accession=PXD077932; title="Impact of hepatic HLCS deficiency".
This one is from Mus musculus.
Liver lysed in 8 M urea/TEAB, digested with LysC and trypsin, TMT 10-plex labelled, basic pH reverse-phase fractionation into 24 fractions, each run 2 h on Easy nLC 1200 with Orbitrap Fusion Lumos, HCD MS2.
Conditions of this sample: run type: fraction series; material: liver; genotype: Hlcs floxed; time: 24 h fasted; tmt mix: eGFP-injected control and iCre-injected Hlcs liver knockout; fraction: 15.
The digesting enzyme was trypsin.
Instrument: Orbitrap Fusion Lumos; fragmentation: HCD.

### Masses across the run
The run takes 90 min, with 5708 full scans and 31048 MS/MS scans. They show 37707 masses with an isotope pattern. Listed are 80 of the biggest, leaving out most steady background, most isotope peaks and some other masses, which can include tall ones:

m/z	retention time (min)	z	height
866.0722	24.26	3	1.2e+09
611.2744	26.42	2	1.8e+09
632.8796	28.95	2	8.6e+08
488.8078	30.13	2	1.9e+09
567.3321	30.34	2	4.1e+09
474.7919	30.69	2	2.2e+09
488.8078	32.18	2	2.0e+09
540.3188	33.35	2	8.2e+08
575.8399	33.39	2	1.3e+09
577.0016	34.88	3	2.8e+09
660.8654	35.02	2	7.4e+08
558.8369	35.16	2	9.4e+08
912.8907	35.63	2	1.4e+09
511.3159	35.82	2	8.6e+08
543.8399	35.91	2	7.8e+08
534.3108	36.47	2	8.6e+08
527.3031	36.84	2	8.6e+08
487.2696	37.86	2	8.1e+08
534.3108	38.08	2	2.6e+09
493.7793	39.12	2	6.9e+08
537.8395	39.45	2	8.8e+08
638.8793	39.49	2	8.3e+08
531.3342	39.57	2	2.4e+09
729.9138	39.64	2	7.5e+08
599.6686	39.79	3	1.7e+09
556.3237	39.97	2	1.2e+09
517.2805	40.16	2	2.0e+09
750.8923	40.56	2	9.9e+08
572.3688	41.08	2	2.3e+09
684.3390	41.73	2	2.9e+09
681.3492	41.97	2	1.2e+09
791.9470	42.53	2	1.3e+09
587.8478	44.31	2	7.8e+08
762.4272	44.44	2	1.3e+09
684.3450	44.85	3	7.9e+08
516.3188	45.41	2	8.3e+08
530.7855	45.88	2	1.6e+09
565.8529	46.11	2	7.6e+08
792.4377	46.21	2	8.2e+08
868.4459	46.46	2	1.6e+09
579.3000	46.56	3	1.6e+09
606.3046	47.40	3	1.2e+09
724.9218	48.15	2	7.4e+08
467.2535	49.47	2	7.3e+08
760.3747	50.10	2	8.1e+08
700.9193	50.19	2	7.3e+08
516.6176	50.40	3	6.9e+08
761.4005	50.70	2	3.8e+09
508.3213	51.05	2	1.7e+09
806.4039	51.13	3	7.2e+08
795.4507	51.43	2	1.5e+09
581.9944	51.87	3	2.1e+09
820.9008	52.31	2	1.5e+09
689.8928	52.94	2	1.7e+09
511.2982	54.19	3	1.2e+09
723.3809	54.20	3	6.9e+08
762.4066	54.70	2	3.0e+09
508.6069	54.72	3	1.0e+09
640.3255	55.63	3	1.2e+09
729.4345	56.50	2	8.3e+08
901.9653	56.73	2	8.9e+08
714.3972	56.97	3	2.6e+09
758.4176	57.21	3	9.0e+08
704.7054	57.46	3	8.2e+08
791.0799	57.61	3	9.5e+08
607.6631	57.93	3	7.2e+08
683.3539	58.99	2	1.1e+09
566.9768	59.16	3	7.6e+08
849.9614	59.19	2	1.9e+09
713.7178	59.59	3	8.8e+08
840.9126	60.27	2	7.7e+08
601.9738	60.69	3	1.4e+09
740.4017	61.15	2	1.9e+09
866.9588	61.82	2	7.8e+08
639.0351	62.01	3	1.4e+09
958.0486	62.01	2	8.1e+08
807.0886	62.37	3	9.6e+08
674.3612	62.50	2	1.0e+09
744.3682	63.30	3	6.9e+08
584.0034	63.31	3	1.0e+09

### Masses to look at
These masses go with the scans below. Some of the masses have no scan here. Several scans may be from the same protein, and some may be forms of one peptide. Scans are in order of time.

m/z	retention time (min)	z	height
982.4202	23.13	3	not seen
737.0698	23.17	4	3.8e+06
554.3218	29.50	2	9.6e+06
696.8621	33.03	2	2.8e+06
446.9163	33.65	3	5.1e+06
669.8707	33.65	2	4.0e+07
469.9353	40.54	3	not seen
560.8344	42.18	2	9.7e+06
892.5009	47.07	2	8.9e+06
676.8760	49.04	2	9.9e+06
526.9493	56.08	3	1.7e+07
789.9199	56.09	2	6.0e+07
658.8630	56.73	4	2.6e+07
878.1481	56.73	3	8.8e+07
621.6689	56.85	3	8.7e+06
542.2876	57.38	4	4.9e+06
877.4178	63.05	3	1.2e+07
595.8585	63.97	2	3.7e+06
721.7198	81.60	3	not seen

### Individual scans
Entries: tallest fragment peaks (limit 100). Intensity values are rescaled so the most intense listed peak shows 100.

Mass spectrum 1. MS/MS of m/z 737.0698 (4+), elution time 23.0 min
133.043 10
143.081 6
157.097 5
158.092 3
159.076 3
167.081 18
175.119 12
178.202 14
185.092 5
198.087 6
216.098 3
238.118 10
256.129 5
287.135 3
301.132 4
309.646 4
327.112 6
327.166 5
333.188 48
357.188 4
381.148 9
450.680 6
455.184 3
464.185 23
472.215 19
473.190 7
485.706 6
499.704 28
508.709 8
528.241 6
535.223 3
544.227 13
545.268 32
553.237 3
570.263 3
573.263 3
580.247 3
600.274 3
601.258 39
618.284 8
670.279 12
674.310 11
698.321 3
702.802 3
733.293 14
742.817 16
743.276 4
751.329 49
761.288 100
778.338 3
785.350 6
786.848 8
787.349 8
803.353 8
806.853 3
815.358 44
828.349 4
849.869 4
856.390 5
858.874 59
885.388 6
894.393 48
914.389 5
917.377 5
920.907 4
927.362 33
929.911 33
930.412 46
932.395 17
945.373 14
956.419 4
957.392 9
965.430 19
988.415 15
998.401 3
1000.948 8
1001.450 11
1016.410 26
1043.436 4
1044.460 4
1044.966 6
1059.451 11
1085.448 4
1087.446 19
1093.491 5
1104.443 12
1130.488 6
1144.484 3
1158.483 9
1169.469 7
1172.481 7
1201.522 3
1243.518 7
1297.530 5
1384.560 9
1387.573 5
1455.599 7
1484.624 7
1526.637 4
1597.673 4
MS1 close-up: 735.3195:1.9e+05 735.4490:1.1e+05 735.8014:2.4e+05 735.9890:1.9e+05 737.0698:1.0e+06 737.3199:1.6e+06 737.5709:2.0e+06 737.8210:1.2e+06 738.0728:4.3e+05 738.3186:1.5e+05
Annotation: 175.119 -> y1, 333.188 -> y3, 545.268 -> y5, 674.310 -> y6, 803.353 -> y7, 932.395 -> y8, 1104.443 -> y10, 702.802 -> y13 2+, 751.329 -> y14 2+, 786.848 -> y15 2+, 815.358 -> y16 2+, 858.874 -> y17 2+, 894.393 -> y18 2+, 929.911 -> y19 2+, 965.430 -> y20 2+, 1000.948 -> y21 2+, 1044.460 -> y22 2+, 357.188 -> b3, 472.215 -> b4, 601.258 -> b5, 301.132 -> b5 2+, 761.288 -> b6, 381.148 -> b6 2+, 945.373 -> b8, 473.190 -> b8 2+, 1016.410 -> b9, 508.709 -> b9 2+, 1087.446 -> b10, 544.227 -> b10 2+, 1158.483 -> b11, 158.092 -> y1-NH3, 216.098 -> y4-NH3 2+, 528.241 -> y5-NH3, 914.389 -> y8-H2O, 1243.518 -> y11-NH3, 1387.573 -> y13-NH3, 1484.624 -> y14-NH3, 742.817 -> y14-NH3 2+, 778.338 -> y15-NH3 2+, 806.853 -> y16-NH3 2+, 849.869 -> y17-H2O 2+, 885.388 -> y18-H2O 2+, 920.907 -> y19-H2O 2+, 956.419 -> y20-H2O 2+, 455.184 -> b4-NH3, 743.276 -> b6-H2O, 927.362 -> b8-H2O, 464.185 -> b8-H2O 2+, 998.401 -> b9-H2O, 499.704 -> b9-H2O 2+, 535.223 -> b10-H2O 2+, 573.263 -> a5, 733.293 -> a6, 917.377 -> a8, 988.415 -> a9, 1059.451 -> a10, 1130.488 -> a11, 143.081 -> AA internal, 157.097 -> PS-CO internal, 159.076 -> SA internal, 167.081 -> PS-H2O internal, 185.092 -> PS internal, 238.118 -> PSA-H2O internal, 256.129 -> PSA internal, 287.135 -> AASG internal, 327.166 -> PSAA internal, 570.263 -> PGSRGD internal, 133.043 -> C(cam) immonium, 787.349 -> y15 2+ 13C, 930.412 -> y19 2+ 13C, 1001.450 -> y21 2+ 13C, 1044.966 -> y22 2+ 13C
Candidate: RAEDEC(cam)PSAAAASGAPGSRGDEEEPDSAR
ID confidence: 99%
Protein: PRKC apoptosis WT1 regulator protein (Pawr, Q925B0)

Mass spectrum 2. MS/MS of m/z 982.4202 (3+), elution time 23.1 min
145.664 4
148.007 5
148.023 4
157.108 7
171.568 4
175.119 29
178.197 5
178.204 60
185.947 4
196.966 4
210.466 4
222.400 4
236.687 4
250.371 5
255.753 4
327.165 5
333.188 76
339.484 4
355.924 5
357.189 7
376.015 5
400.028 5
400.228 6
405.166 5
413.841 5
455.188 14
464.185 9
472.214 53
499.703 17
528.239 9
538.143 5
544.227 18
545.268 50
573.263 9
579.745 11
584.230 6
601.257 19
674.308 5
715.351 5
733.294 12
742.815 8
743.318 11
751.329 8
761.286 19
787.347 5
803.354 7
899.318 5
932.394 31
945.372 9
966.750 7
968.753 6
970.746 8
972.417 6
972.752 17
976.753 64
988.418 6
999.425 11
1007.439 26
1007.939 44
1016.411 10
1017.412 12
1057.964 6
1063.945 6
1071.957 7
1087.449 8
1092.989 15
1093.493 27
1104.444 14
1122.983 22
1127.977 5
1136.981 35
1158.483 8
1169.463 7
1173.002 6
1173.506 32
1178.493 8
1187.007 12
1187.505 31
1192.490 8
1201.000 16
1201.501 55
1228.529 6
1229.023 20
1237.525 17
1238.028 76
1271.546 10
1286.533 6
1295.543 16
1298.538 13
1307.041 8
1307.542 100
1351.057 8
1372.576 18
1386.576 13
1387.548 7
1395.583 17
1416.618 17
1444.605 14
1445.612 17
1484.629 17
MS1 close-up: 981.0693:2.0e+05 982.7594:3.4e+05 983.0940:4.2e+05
The same neutral mass as scan 1, at another charge and at about the same time. Recurring here: scan 1's y1, y3, y5, y6, y7, y8, y10 and y14 2+.
Annotation: 175.119 -> y1, 333.188 -> y3, 545.268 -> y5, 674.308 -> y6, 803.354 -> y7, 932.394 -> y8, 1104.444 -> y10, 751.329 -> y14 2+, 1092.989 -> y23 2+, 1173.002 -> y24 2+, 1237.525 -> y25 2+, 357.189 -> b3, 472.214 -> b4, 601.257 -> b5, 761.286 -> b6, 945.372 -> b8, 1016.411 -> b9, 1087.449 -> b10, 544.227 -> b10 2+, 1158.483 -> b11, 579.745 -> b11 2+, 1444.605 -> b15, 1007.439 -> b21 2+, 1071.957 -> b22 2+, 1201.000 -> b24 2+, 1307.041 -> b26 2+, 157.108 -> y1-H2O, 528.239 -> y5-NH3, 1386.576 -> y13-H2O, 1484.629 -> y14-NH3, 742.815 -> y14-NH3 2+, 1228.529 -> y25-H2O 2+, 1229.023 -> y25-NH3 2+, 1286.533 -> y26-NH3 2+, 1351.057 -> y27-NH3 2+, 455.188 -> b4-NH3, 584.230 -> b5-NH3, 464.185 -> b8-H2O 2+, 499.703 -> b9-H2O 2+, 1298.538 -> b13-H2O, 1192.490 -> b24-NH3 2+, 573.263 -> a5, 733.294 -> a6, 988.418 -> a9, 1416.618 -> a15, 976.753 -> prec-NH3 3+, 327.165 -> PSAA internal, 743.318 -> y14-NH3 2+ 13C, 1007.939 -> b21 2+ 13C, 1017.412 -> b9 13C, 1093.493 -> y23 2+ 13C, 1445.612 -> b15 13C
Candidate: RAEDEC(cam)PSAAAASGAPGSRGDEEEPDSAR
ID confidence: 99%
Protein: PRKC apoptosis WT1 regulator protein (Pawr, Q925B0)

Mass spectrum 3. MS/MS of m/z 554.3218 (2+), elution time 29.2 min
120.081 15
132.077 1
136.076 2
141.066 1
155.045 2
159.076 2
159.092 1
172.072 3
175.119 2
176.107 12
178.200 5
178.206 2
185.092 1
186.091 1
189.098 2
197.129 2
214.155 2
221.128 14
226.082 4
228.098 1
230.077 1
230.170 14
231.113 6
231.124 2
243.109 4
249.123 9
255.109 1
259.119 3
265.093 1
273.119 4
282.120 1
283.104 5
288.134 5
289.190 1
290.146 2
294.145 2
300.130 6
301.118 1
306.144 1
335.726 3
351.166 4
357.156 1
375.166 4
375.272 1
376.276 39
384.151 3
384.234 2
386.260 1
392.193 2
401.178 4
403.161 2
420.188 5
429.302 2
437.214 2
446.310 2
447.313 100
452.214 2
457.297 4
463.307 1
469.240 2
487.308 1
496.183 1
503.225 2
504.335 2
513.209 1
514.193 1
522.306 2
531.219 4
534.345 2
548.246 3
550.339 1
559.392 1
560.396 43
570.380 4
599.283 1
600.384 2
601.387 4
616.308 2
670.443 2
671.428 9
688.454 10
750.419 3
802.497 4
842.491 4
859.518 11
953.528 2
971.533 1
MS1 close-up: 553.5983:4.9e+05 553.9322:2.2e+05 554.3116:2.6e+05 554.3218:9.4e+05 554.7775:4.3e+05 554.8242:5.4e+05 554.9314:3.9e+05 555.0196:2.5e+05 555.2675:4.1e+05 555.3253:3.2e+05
Annotation: 376.276 -> y1, 447.313 -> y2, 560.396 -> y3, 688.454 -> y4, 802.497 -> y5, 859.518 -> y6, 249.123 -> b2, 306.144 -> b3, 420.188 -> b4, 548.246 -> b5, 429.302 -> y2-H2O, 670.443 -> y4-H2O, 671.428 -> y4-NH3, 842.491 -> y6-NH3, 231.113 -> b2-H2O, 288.134 -> b3-H2O, 403.161 -> b4-NH3, 531.219 -> b5-NH3, 221.128 -> a2, 392.193 -> a4, 141.066 -> TG-H2O internal, 159.076 -> TG internal, 172.072 -> GN internal, 243.109 -> NQ internal, 255.109 -> TGN-H2O internal, 273.119 -> TGN internal, 300.130 -> GNQ internal, 401.178 -> TGNQ internal, 120.081 -> F immonium, 230.170 -> intact tag
Candidate: FTGNQIAK(tmt)
ID confidence: 99%
Protein: Xylulose kinase (Xylb, Q3TNA1)

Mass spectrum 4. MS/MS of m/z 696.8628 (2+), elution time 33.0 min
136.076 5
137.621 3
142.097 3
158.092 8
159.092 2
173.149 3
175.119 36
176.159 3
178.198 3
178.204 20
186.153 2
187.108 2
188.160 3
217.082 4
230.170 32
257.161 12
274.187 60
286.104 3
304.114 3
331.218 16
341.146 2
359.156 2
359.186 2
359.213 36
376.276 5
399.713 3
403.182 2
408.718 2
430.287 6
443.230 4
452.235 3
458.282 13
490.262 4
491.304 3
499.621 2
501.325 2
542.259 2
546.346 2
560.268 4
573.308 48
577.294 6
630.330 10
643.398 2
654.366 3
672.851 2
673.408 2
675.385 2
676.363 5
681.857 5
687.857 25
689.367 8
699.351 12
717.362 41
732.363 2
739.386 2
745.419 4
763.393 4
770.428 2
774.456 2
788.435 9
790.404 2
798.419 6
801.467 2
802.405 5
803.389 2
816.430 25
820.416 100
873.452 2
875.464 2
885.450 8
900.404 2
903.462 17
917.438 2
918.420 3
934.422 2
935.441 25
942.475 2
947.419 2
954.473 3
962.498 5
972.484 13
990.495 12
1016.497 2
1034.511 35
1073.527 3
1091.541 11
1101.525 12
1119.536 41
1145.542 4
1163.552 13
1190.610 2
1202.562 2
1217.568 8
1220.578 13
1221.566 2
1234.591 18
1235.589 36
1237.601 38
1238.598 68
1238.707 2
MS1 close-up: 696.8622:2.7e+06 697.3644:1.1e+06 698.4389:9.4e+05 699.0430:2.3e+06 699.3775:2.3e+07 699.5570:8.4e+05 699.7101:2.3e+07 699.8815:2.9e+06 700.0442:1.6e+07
Annotation: 175.119 -> y1, 274.187 -> y2, 490.262 -> y4, 577.294 -> y5, 676.363 -> y6, 763.393 -> y7, 820.416 -> y8, 935.441 -> y9, 1034.511 -> y10, 359.213 -> b1, 458.282 -> b2, 573.308 -> b3, 630.330 -> b4, 717.362 -> b5, 816.430 -> b6, 903.462 -> b7, 990.495 -> b8, 1119.536 -> b9, 158.092 -> y1-NH3, 257.161 -> y2-NH3, 560.268 -> y5-NH3, 802.405 -> y8-H2O, 803.389 -> y8-NH3, 917.438 -> y9-H2O, 918.420 -> y9-NH3, 1016.497 -> y10-H2O, 699.351 -> b5-H2O, 798.419 -> b6-H2O, 885.450 -> b7-H2O, 972.484 -> b8-H2O, 1101.525 -> b9-H2O, 331.218 -> a1, 430.287 -> a2, 689.367 -> a5, 788.435 -> a6, 875.464 -> a7, 962.498 -> a8, 1091.541 -> a9, 687.857 -> prec-H2O 2+, 187.108 -> SV internal, 217.082 -> SE internal, 286.104 -> SSE-H2O internal, 304.114 -> SSE internal, 359.156 -> VDGS internal, 403.182 -> VSSE internal, 230.170 -> intact tag
Candidate: (tmt)-EVDGSVSSEVR
ID confidence: 99%
Protein: Lipolysis-stimulated lipoprotein receptor (Lsr, Q99KG5)

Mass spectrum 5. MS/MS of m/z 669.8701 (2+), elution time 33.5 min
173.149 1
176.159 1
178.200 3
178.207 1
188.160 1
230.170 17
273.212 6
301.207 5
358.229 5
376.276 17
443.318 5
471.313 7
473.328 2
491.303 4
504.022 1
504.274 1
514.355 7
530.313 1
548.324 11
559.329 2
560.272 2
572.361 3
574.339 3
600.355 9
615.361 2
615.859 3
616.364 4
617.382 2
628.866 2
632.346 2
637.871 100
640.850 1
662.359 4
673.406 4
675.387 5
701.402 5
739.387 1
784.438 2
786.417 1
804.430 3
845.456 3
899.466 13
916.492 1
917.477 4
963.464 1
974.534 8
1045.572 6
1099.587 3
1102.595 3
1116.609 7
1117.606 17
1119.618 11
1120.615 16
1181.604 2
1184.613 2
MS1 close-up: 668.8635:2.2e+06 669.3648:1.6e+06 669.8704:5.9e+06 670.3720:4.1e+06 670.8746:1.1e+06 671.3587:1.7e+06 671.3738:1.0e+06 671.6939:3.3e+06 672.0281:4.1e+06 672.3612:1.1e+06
Annotation: 376.276 -> y1, 491.303 -> y2, 739.387 -> y4, 301.207 -> b1, 358.229 -> b2, 471.313 -> b3, 600.355 -> b4, 701.402 -> b5, 963.464 -> b7, 574.339 -> y3-CH4SO, 675.387 -> y4-CH4SO, 804.430 -> y5-CH4SO, 974.534 -> y7-CH4SO, 784.438 -> b6-CH4SO, 899.466 -> b7-CH4SO, 273.212 -> a1, 443.318 -> a3, 572.361 -> a4, 673.406 -> a5, 637.871 -> prec-CH4SO 2+, 230.170 -> intact tag
Candidate: (tmt)-AGLETM(ox)DK(tmt)
ID confidence: 99%
Protein: Fatty-acid amide hydrolase 1 (Faah, O08914)

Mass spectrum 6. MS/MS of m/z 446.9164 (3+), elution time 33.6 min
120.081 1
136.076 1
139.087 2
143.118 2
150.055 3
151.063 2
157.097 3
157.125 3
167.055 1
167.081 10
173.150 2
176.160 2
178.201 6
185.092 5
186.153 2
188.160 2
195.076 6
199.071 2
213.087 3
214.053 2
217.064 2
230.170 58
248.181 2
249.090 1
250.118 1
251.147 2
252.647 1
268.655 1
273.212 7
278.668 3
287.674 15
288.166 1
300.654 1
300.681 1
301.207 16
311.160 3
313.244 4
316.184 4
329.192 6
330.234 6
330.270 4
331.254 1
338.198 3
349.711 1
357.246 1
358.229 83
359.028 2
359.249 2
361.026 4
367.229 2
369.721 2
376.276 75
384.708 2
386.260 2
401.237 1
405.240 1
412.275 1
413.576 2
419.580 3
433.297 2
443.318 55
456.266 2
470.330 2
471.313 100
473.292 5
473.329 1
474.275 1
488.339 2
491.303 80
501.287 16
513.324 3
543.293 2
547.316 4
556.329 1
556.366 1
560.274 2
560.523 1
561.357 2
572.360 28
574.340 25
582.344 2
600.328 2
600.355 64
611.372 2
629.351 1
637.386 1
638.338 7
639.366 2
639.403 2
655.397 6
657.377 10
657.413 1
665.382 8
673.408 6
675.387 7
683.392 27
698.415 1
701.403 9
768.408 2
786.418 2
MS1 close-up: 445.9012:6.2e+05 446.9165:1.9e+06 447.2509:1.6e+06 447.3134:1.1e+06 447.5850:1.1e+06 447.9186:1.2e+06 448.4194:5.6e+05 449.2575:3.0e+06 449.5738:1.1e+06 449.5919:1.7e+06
The same neutral mass as scan 5, in a different charge state and at about the same time. Recurring here: scan 5's b1, b2, b3, b4, b5, y1 and y2.
Annotation: 376.276 -> y1, 491.303 -> y2, 638.338 -> y3, 301.207 -> b1, 358.229 -> b2, 471.313 -> b3, 600.355 -> b4, 701.403 -> b5, 359.249 -> y1-NH3, 473.292 -> y2-H2O, 474.275 -> y2-NH3, 574.340 -> y3-CH4SO, 311.160 -> y3-NH3 2+, 675.387 -> y4-CH4SO, 582.344 -> b4-H2O, 683.392 -> b5-H2O, 273.212 -> a1, 330.234 -> a2, 443.318 -> a3, 572.360 -> a4, 673.408 -> a5, 249.090 -> TM(ox) internal, 230.170 -> intact tag
Candidate: (tmt)-AGLETM(ox)DK(tmt)
ID confidence: 99%
Protein: Fatty-acid amide hydrolase 1 (Faah, O08914)

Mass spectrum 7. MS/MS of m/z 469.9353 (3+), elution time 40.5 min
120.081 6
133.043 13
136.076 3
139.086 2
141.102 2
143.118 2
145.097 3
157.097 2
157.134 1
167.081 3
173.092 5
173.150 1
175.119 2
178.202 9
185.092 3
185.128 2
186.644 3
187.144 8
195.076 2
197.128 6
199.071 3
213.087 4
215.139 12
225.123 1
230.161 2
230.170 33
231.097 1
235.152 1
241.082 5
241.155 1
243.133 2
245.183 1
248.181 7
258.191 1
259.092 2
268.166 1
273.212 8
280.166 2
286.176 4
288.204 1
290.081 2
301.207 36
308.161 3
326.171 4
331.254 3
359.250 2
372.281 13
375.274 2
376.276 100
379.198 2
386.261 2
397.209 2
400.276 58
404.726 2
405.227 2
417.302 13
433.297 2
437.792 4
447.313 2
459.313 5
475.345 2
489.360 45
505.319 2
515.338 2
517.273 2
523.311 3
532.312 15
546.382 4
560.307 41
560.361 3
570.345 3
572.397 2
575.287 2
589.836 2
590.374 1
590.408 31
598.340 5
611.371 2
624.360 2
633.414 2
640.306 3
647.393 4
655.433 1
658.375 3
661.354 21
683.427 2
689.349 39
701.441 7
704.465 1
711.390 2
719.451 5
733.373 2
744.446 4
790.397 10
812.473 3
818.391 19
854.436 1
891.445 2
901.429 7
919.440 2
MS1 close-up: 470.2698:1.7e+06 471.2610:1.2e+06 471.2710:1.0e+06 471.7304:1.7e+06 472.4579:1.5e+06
Annotation: 376.276 -> y1, 489.360 -> y2, 245.183 -> y2 2+, 590.408 -> y3, 719.451 -> y4, 301.207 -> b1, 400.276 -> b2, 560.307 -> b3, 689.349 -> b4, 818.391 -> b5, 919.440 -> b6, 359.250 -> y1-NH3, 572.397 -> y3-H2O, 701.441 -> y4-H2O, 901.429 -> b6-H2O, 273.212 -> a1, 372.281 -> a2, 532.312 -> a3, 661.354 -> a4, 790.397 -> a5, 891.445 -> a6, 187.144 -> TL-CO internal, 197.128 -> TL-H2O internal, 213.087 -> ET-H2O internal, 215.139 -> TL internal, 231.097 -> ET internal, 241.082 -> EE-H2O internal, 259.092 -> EE internal, 290.081 -> C(cam)E internal, 133.043 -> C(cam) immonium, 230.170 -> intact tag
Candidate: (tmt)-AVC(cam)EETLK(tmt)
ID confidence: 99%
Protein: Citramalyl-CoA lyase, mitochondrial (Clybl, Q8R4N0)

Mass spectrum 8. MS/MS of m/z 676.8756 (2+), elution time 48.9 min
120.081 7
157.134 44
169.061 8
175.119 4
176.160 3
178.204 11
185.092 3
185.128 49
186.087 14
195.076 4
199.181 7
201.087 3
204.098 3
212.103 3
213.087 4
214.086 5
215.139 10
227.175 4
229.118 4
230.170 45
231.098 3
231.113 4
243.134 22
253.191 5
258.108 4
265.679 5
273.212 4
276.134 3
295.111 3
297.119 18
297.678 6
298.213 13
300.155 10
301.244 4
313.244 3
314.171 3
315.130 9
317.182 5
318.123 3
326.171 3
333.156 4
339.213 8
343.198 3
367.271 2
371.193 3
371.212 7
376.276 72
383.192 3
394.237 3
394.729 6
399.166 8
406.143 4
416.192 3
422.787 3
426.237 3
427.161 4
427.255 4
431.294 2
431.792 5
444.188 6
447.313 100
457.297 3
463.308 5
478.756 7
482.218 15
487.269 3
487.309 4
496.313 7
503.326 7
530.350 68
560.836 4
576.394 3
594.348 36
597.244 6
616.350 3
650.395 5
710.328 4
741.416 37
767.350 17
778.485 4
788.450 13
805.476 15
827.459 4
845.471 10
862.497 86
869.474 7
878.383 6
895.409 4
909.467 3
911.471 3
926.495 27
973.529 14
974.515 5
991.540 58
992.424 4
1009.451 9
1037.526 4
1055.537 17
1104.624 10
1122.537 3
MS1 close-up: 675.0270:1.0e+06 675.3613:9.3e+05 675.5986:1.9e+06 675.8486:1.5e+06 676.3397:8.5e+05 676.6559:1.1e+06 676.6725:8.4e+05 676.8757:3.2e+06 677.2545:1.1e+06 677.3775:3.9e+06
Annotation: 376.276 -> y1, 447.313 -> y2, 594.348 -> y3, 741.416 -> y4, 869.474 -> y5, 926.495 -> y6, 1055.537 -> y7, 185.128 -> b2, 298.213 -> b3, 427.255 -> b4, 530.350 -> y3-CH4SO, 805.476 -> y5-CH4SO, 862.497 -> y6-CH4SO, 909.467 -> y6-NH3, 991.540 -> y7-CH4SO, 1037.526 -> y7-H2O, 1104.624 -> y8-CH4SO, 157.134 -> a2, 297.119 -> EGQ-H2O internal, 300.155 -> IEG internal, 315.130 -> EGQ internal, 333.156 -> GQF internal, 120.081 -> F immonium, 230.170 -> intact tag
Candidate: ALIEGQFM(ox)AK(tmt)
ID confidence: 99%
Protein: Xylulose kinase (Xylb, Q3TNA1)

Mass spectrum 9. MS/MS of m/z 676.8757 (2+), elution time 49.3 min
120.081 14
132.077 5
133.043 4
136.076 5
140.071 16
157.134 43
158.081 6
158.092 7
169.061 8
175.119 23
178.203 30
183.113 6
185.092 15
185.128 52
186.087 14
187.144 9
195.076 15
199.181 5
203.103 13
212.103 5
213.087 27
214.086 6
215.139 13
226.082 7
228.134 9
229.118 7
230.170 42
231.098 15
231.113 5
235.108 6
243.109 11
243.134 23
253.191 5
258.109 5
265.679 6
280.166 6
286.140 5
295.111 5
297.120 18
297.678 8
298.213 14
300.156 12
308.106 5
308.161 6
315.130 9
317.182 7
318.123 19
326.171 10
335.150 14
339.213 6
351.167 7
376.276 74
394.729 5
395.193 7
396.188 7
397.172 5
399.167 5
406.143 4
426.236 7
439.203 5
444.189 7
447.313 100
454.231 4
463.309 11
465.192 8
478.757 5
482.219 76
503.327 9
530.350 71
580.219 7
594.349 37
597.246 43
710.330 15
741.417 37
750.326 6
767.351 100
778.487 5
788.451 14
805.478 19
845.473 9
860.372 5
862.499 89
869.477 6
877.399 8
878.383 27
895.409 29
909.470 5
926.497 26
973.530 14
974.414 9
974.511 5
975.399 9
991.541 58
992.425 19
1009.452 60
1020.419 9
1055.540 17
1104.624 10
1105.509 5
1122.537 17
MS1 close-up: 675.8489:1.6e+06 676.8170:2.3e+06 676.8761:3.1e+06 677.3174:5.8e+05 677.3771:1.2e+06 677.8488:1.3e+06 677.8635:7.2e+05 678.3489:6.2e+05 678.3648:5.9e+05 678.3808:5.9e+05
Same precursor as scan 8 and at about the same time. Shared peaks include that scan's b3, y1, y2, y3, y4, y5, y6 and y7.
Annotation: 376.276 -> y1, 447.313 -> y2, 594.349 -> y3, 741.417 -> y4, 869.477 -> y5, 926.497 -> y6, 1055.540 -> y7, 185.128 -> b2, 298.213 -> b3, 530.350 -> y3-CH4SO, 805.478 -> y5-CH4SO, 862.499 -> y6-CH4SO, 909.470 -> y6-NH3, 991.541 -> y7-CH4SO, 1104.624 -> y8-CH4SO, 157.134 -> a2, 297.120 -> EGQ-H2O internal, 300.156 -> IEG internal, 315.130 -> EGQ internal, 120.081 -> F immonium, 230.170 -> intact tag
Candidate: ALIEGQFM(ox)AK(tmt)
ID confidence: 99%
Protein: Xylulose kinase (Xylb, Q3TNA1)

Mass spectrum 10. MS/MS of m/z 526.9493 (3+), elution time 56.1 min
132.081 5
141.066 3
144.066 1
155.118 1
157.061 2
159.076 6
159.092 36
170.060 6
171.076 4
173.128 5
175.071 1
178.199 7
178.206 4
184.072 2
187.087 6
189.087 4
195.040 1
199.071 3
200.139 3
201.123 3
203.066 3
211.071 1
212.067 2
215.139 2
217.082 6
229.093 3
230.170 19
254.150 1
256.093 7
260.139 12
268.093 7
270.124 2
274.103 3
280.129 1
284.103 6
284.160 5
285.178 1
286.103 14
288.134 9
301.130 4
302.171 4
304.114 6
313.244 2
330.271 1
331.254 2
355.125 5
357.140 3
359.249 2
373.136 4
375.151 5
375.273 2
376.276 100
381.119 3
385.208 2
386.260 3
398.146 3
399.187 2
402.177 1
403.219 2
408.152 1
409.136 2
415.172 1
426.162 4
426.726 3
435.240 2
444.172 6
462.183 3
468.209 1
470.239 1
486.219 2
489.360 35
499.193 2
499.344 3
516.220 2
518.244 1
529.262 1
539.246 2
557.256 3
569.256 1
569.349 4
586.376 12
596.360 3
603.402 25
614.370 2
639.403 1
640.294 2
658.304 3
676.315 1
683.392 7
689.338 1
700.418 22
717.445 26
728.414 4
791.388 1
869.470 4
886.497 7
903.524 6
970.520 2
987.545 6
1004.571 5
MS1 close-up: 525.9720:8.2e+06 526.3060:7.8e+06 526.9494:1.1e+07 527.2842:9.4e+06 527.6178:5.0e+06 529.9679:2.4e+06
Annotation: 376.276 -> y1, 489.360 -> y2, 603.402 -> y3, 717.445 -> y4, 903.524 -> y5, 1004.571 -> y6, 159.076 -> b2, 274.103 -> b3, 375.151 -> b4, 462.183 -> b5, 676.315 -> b7, 359.249 -> y1-NH3, 586.376 -> y3-NH3, 700.418 -> y4-NH3, 886.497 -> y5-NH3, 987.545 -> y6-NH3, 141.066 -> b2-H2O, 256.093 -> b3-H2O, 357.140 -> b4-H2O, 444.172 -> b5-H2O, 557.256 -> b6-H2O, 658.304 -> b7-H2O, 171.076 -> TS-H2O internal, 173.128 -> SI-CO internal, 175.071 -> SD-CO internal, 189.087 -> TS internal, 199.071 -> DT-H2O internal, 201.123 -> SI internal, 203.066 -> SD internal, 215.139 -> IT internal, 217.082 -> DT internal, 229.093 -> NN internal, 260.139 -> TW-CO internal, 270.124 -> TW-H2O internal, 284.160 -> TSI-H2O internal, 286.103 -> SDT-H2O internal, 288.134 -> TW internal, 301.130 -> WN internal, 302.171 -> TSI internal, 304.114 -> SDT internal, 402.177 -> TWN internal, 403.219 -> TSIT internal, 415.172 -> WNN internal, 516.220 -> TWNN internal, 159.092 -> W immonium, 230.170 -> intact tag
Candidate: ASDTSITWNNLK(tmt)
ID confidence: 99%
Protein: Serotransferrin (Tf, Q921I1)

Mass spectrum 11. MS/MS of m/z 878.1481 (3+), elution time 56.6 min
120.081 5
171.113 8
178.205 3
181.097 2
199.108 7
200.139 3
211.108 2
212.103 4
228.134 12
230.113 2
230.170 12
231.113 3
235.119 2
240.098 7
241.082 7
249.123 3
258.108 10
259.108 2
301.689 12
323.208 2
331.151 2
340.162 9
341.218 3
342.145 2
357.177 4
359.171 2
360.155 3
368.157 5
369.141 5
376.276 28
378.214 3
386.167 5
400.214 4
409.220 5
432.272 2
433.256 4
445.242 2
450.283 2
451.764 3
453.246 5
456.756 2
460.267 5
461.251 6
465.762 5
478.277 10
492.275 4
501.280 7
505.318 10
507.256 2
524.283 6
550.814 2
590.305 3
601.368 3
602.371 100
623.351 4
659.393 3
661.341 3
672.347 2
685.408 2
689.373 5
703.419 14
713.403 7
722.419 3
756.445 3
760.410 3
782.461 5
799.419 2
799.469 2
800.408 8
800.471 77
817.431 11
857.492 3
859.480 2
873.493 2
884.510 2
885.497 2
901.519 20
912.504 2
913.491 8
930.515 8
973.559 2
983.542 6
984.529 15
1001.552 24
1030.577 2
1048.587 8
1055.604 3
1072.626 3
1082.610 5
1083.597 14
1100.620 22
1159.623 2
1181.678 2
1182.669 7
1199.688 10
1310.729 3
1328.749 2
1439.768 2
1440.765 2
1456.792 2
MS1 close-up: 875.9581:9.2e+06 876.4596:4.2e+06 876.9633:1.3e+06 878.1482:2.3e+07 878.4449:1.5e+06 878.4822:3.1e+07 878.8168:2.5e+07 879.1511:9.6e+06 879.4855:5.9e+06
Annotation: 376.276 -> y1, 505.318 -> y2, 602.371 -> y3, 301.689 -> y3 2+, 703.419 -> y4, 800.471 -> y5, 901.519 -> y6, 1048.587 -> y7, 228.134 -> b2, 341.218 -> b3, 478.277 -> b4, 689.373 -> b6, 817.431 -> b7, 409.220 -> b7 2+, 930.515 -> b8, 465.762 -> b8 2+, 1001.552 -> b9, 501.280 -> b9 2+, 1100.620 -> b10, 550.814 -> b10 2+, 1199.688 -> b11, 1456.792 -> b13, 685.408 -> y4-H2O, 782.461 -> y5-H2O, 1030.577 -> y7-H2O, 1159.623 -> y8-NH3, 211.108 -> b2-NH3, 323.208 -> b3-H2O, 460.267 -> b4-H2O, 461.251 -> b4-NH3, 672.347 -> b6-NH3, 799.419 -> b7-H2O, 800.408 -> b7-NH3, 400.214 -> b7-H2O 2+, 912.504 -> b8-H2O, 913.491 -> b8-NH3, 456.756 -> b8-H2O 2+, 983.542 -> b9-H2O, 984.529 -> b9-NH3, 492.275 -> b9-H2O 2+, 1082.610 -> b10-H2O, 1083.597 -> b10-NH3, 1181.678 -> b11-H2O, 1182.669 -> b11-NH3, 1310.729 -> b12-NH3, 1439.768 -> b13-NH3, 200.139 -> a2, 450.283 -> a4, 973.559 -> a9, 1072.626 -> a10, 171.113 -> AV internal, 181.097 -> TP-H2O internal, 199.108 -> TP internal, 212.103 -> PN internal, 230.113 -> QE-CO internal, 231.113 -> FT-H2O internal, 235.119 -> HP internal, 240.098 -> QE-H2O internal, 249.123 -> FT internal, 258.108 -> QE internal, 340.162 -> PNQ internal, 357.177 -> VQE internal, 368.157 -> QEQ-H2O internal, 386.167 -> QEQ internal, 453.246 -> PNQI internal, 524.283 -> PNQIA internal, 623.351 -> PNQIAV internal, 120.081 -> F immonium, 230.170 -> intact tag, 1440.765 -> b13-NH3 13C
Candidate: QVIHPNQIAVVQEQFTPTPEK(tmt)
ID confidence: 99%
Protein: Citramalyl-CoA lyase, mitochondrial (Clybl, Q8R4N0)

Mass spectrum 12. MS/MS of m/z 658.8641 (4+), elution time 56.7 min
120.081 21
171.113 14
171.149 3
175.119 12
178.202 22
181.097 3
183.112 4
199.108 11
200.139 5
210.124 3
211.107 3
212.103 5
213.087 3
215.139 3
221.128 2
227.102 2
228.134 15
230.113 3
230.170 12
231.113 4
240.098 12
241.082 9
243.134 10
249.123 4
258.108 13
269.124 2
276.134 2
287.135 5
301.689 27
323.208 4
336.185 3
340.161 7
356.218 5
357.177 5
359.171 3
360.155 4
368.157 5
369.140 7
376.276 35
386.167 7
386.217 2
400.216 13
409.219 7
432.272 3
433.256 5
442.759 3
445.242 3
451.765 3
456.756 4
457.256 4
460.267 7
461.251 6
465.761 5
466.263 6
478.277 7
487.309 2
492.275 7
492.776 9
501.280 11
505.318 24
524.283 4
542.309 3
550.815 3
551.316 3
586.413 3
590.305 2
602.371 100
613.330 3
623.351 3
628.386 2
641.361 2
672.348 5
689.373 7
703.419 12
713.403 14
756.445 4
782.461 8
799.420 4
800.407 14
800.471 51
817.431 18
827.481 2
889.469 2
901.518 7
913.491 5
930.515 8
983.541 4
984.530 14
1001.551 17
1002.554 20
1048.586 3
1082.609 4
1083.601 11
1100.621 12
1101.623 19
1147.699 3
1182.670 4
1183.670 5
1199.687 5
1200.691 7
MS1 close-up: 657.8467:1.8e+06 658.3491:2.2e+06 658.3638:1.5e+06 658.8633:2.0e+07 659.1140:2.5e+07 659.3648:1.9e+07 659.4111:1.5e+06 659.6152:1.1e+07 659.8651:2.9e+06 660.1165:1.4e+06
Same neutral mass as scan 11, at another charge and at about the same time. Shared peaks include scan 11's y1, y2, y3, y3 2+, y4, y5, y6 and y7.
Annotation: 376.276 -> y1, 505.318 -> y2, 602.371 -> y3, 301.689 -> y3 2+, 703.419 -> y4, 800.471 -> y5, 901.518 -> y6, 1048.586 -> y7, 228.134 -> b2, 478.277 -> b4, 689.373 -> b6, 817.431 -> b7, 409.219 -> b7 2+, 930.515 -> b8, 465.761 -> b8 2+, 1001.551 -> b9, 501.280 -> b9 2+, 1100.621 -> b10, 550.815 -> b10 2+, 1199.687 -> b11, 487.309 -> y2-H2O, 782.461 -> y5-H2O, 210.124 -> b2-H2O, 211.107 -> b2-NH3, 323.208 -> b3-H2O, 460.267 -> b4-H2O, 461.251 -> b4-NH3, 672.348 -> b6-NH3, 336.185 -> b6-H2O 2+, 799.420 -> b7-H2O, 800.407 -> b7-NH3, 400.216 -> b7-H2O 2+, 913.491 -> b8-NH3, 456.756 -> b8-H2O 2+, 983.541 -> b9-H2O, 984.530 -> b9-NH3, 492.275 -> b9-H2O 2+, 1082.609 -> b10-H2O, 1083.601 -> b10-NH3, 1182.670 -> b11-NH3, 200.139 -> a2, 171.113 -> AV internal, 181.097 -> TP-H2O internal, 199.108 -> TP internal, 212.103 -> PN internal, 221.128 -> FT-CO internal, 227.102 -> PE internal, 230.113 -> QE-CO internal, 231.113 -> FT-H2O internal, 240.098 -> QE-H2O internal, 249.123 -> FT internal, 258.108 -> QE internal, 276.134 -> QF internal, 340.161 -> PNQ internal, 357.177 -> VQE internal, 368.157 -> QEQ-H2O internal, 386.167 -> QEQ internal, 524.283 -> PNQIA internal, 623.351 -> PNQIAV internal, 120.081 -> F immonium, 230.170 -> intact tag, 457.256 -> b8-H2O 2+ 13C, 466.263 -> b8 2+ 13C, 492.776 -> b9-H2O 2+ 13C, 551.316 -> b10 2+ 13C, 1002.554 -> b9 13C, 1183.670 -> b11-NH3 13C, 1200.691 -> b11 13C
Candidate: QVIHPNQIAVVQEQFTPTPEK(tmt)
ID confidence: 99%
Protein: Citramalyl-CoA lyase, mitochondrial (Clybl, Q8R4N0)

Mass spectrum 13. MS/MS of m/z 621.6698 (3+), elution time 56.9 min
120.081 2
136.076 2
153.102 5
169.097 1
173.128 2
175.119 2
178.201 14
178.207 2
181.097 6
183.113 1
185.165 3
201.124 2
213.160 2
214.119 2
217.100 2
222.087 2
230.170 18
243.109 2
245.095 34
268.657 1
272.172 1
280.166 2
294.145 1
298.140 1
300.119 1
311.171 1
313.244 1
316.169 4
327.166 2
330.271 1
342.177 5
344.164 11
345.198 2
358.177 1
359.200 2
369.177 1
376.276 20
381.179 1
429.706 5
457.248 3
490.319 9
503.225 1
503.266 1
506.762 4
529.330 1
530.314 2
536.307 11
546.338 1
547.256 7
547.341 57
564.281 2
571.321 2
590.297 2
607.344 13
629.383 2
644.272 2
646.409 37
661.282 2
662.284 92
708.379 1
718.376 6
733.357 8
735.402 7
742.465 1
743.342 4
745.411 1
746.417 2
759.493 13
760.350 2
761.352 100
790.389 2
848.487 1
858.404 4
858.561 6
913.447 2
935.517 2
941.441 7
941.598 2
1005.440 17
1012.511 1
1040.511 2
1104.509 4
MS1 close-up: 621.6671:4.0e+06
Annotation: 376.276 -> y1, 490.319 -> y2, 547.341 -> y3, 646.409 -> y4, 759.493 -> y5, 858.561 -> y6, 345.198 -> b1, 547.256 -> b3, 662.284 -> b4, 761.352 -> b5, 858.404 -> b6, 1005.440 -> b7, 1104.509 -> b8, 529.330 -> y3-H2O, 530.314 -> y3-NH3, 629.383 -> y4-NH3, 742.465 -> y5-NH3, 941.598 -> y7-CH4SO, 644.272 -> b4-H2O, 743.342 -> b5-H2O, 941.441 -> b7-CH4SO, 1040.511 -> b8-CH4SO, 733.357 -> a5, 185.165 -> VL-CO internal, 213.160 -> VL internal, 217.100 -> PM(ox)-CO internal, 245.095 -> PM(ox) internal, 344.164 -> VPM(ox) internal, 457.248 -> PM(ox)VL internal, 230.170 -> intact tag
Candidate: (tmt)-DSDDVPM(ox)VLVGNK(tmt)
ID confidence: 99%
Protein: GTPase HRas (Hras, Q61411) (or a close relative)

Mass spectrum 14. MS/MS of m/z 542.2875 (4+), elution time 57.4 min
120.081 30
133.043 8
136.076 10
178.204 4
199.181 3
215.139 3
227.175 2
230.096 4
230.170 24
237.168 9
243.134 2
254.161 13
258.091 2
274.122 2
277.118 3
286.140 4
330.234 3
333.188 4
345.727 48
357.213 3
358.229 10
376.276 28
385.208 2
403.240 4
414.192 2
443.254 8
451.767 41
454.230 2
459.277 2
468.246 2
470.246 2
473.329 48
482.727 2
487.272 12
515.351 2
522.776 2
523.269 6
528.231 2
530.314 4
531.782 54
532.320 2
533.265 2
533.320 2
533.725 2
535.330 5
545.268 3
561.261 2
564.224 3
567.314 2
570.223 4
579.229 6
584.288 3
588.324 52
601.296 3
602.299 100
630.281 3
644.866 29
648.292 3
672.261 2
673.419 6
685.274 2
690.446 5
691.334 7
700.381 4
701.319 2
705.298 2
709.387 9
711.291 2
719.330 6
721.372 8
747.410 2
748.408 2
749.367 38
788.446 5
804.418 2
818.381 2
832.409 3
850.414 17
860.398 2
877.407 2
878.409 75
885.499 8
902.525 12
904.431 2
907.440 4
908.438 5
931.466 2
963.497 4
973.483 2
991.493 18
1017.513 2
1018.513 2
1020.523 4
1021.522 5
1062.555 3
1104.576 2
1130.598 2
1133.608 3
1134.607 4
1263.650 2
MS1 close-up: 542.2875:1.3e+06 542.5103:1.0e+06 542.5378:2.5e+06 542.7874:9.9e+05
Annotation: 376.276 -> y1, 690.446 -> y4, 345.727 -> y4 2+, 403.240 -> y5 2+, 902.525 -> y6, 451.767 -> y6 2+, 1062.555 -> y7, 531.782 -> y7 2+, 588.324 -> y8 2+, 644.866 -> y9 2+, 709.387 -> y10 2+, 358.229 -> b1, 487.272 -> b2, 602.299 -> b3, 749.367 -> b4, 878.409 -> b5, 991.493 -> b6, 1104.576 -> b7, 515.351 -> y2-NH3, 673.419 -> y4-NH3, 788.446 -> y5-NH3, 885.499 -> y6-NH3, 443.254 -> y6-NH3 2+, 522.776 -> y7-H2O 2+, 523.269 -> y7-NH3 2+, 700.381 -> y10-H2O 2+, 470.246 -> b2-NH3, 584.288 -> b3-H2O, 860.398 -> b5-H2O, 973.483 -> b6-H2O, 330.234 -> a1, 459.277 -> a2, 721.372 -> a4, 850.414 -> a5, 963.497 -> a6, 199.181 -> LL-CO internal, 215.139 -> EL-CO internal, 227.175 -> LL internal, 230.096 -> C(cam)P-CO internal, 243.134 -> EL internal, 258.091 -> C(cam)P internal, 274.122 -> LC(cam) internal, 277.118 -> FE internal, 120.081 -> F immonium, 133.043 -> C(cam) immonium, 230.170 -> intact tag
Candidate: (tmt)-QEDFELLC(cam)PDGTRK(tmt)
ID confidence: 99%
Protein: Serotransferrin (Tf, Q921I1)

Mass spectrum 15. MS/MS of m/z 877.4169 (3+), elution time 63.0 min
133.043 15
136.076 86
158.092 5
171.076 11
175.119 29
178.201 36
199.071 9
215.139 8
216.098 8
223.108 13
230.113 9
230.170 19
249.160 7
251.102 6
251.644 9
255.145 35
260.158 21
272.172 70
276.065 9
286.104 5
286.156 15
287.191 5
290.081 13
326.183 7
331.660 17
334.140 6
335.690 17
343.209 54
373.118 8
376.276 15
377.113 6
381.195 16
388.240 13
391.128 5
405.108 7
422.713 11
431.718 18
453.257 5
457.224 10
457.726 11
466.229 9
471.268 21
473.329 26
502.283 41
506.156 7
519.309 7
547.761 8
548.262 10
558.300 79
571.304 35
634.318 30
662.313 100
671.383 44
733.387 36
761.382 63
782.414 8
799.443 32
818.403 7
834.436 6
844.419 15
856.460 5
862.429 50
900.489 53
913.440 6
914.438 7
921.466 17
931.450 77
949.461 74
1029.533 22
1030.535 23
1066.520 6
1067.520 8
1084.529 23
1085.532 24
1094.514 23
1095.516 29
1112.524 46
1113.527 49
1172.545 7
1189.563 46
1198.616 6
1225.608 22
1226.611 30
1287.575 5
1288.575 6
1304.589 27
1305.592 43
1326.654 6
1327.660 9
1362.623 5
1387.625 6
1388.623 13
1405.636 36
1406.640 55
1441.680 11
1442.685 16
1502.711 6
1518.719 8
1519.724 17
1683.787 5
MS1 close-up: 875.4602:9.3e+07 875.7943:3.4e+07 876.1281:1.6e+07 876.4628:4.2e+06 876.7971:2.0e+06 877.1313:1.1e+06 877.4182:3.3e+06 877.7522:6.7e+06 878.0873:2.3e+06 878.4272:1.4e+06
Annotation: 175.119 -> y1, 272.172 -> y2, 343.209 -> y3, 471.268 -> y4, 558.300 -> y5, 671.383 -> y6, 799.443 -> y7, 900.489 -> y8, 1029.533 -> y9, 1189.563 -> y10, 1304.589 -> y11, 1405.636 -> y12, 1518.719 -> y13, 287.191 -> b1, 388.240 -> b2, 502.283 -> b3, 662.313 -> b4, 761.382 -> b5, 862.429 -> b6, 949.461 -> b7, 1112.524 -> b8, 1225.608 -> b9, 1326.654 -> b10, 1441.680 -> b11, 158.092 -> y1-NH3, 255.145 -> y2-NH3, 326.183 -> y3-NH3, 453.257 -> y4-H2O, 782.414 -> y7-NH3, 1387.625 -> y12-H2O, 1388.623 -> y12-NH3, 844.419 -> b6-H2O, 931.450 -> b7-H2O, 1094.514 -> b8-H2O, 634.318 -> a4, 733.387 -> a5, 834.436 -> a6, 921.466 -> a7, 1084.529 -> a8, 215.139 -> LT internal, 216.098 -> TN internal, 223.108 -> SY-CO internal, 230.113 -> TQ internal, 251.102 -> SY internal, 276.065 -> DC(cam) internal, 290.081 -> C(cam)E internal, 373.118 -> C(cam)ET-H2O internal, 377.113 -> TDC(cam) internal, 391.128 -> C(cam)ET internal, 405.108 -> DC(cam)E internal, 506.156 -> TDC(cam)E internal, 133.043 -> C(cam) immonium, 136.076 -> Y immonium, 230.170 -> intact tag, 1030.535 -> y9 13C, 1085.532 -> a8 13C, 1095.516 -> b8-H2O 13C, 1113.527 -> b8 13C, 1226.611 -> b9 13C, 1327.660 -> b10 13C, 1406.640 -> y12 13C, 1442.685 -> b11 13C
Candidate: (tmt)-GTNC(cam)VTSYLTDC(cam)ETQLSQAPR
ID confidence: 99%
Protein: Fatty-acid amide hydrolase 1 (Faah, O08914)

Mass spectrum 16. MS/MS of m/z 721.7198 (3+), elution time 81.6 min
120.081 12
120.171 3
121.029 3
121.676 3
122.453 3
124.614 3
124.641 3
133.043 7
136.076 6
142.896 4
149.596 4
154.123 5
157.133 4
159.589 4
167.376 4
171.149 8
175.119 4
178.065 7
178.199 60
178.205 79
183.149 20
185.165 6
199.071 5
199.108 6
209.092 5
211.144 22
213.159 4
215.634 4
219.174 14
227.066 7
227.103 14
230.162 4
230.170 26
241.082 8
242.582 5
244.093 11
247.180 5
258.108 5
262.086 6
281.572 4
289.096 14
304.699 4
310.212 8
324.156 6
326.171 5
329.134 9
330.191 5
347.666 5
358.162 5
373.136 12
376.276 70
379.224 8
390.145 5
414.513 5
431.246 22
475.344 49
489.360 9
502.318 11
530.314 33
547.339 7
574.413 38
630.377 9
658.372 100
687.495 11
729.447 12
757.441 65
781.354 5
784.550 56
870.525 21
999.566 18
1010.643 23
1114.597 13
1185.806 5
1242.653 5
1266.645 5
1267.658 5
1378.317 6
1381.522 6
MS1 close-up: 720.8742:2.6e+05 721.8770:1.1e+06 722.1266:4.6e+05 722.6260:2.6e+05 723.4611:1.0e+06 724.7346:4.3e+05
Annotation: -
Candidate: none found
Some peaks fit a peptide that may have been co-isolated: (tmt)-GGSVQVLEDQELTC(cam)QPEPLVVK(tmt), 4+, precursor 721.64. Ions: 376.276 -> y1, 431.246 -> b3, 475.344 -> y2, 530.314 -> b4, 574.413 -> y3, 658.372 -> b5, 687.495 -> y4, 757.441 -> b6, 784.550 -> y5, 870.525 -> b7, 999.566 -> b8, 1010.643 -> y7, 1114.597 -> b9, 1242.653 -> b10

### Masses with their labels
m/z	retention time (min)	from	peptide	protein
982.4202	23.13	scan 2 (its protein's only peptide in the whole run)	RAEDEC(cam)PSAAAASGAPGSRGDEEEPDSAR	Pawr (rests on one peptide)
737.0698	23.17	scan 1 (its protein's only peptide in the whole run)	RAEDEC(cam)PSAAAASGAPGSRGDEEEPDSAR	Pawr (rests on one peptide)
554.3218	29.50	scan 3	FTGNQIAK(tmt)	Xylb
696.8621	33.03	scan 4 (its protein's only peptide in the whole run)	(tmt)-EVDGSVSSEVR	Lsr (rests on one peptide)
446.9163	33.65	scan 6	(tmt)-AGLETM(ox)DK(tmt)	Faah
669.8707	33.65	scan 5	(tmt)-AGLETM(ox)DK(tmt)	Faah
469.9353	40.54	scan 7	(tmt)-AVC(cam)EETLK(tmt)	Clybl
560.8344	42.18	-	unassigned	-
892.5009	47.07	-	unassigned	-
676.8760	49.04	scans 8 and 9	ALIEGQFM(ox)AK(tmt)	Xylb
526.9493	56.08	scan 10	ASDTSITWNNLK(tmt)	Tf
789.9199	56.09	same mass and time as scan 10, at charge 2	ASDTSITWNNLK(tmt)	Tf
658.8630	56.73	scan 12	QVIHPNQIAVVQEQFTPTPEK(tmt)	Clybl
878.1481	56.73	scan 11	QVIHPNQIAVVQEQFTPTPEK(tmt)	Clybl
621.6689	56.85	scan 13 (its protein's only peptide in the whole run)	(tmt)-DSDDVPM(ox)VLVGNK(tmt)	Hras (or a close relative) (rests on one peptide)
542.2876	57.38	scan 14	(tmt)-QEDFELLC(cam)PDGTRK(tmt)	Tf
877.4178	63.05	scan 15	(tmt)-GTNC(cam)VTSYLTDC(cam)ETQLSQAPR	Faah
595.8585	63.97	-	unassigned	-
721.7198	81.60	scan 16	unassigned	-

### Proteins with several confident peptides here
- Scans 3, 8 and 9: 2 peptides of Xylulose kinase (Xylb, Q3TNA1). These scans cover residues 186-193 and 425-434 of its 551 residues.
- Scans 5, 6 and 15: 2 peptides of Fatty-acid amide hydrolase 1 (Faah, O08914). These scans cover residues 50-57 and 110-130 of its 579 residues.
- Scans 7, 11 and 12: 2 peptides of Citramalyl-CoA lyase, mitochondrial (Clybl, Q8R4N0). These scans cover residues 179-186 and 268-288 of its 338 residues.
- Scans 10 and 14: 2 peptides of Serotransferrin (Tf, Q921I1). These scans cover residues 456-467 and 576-589 of its 697 residues.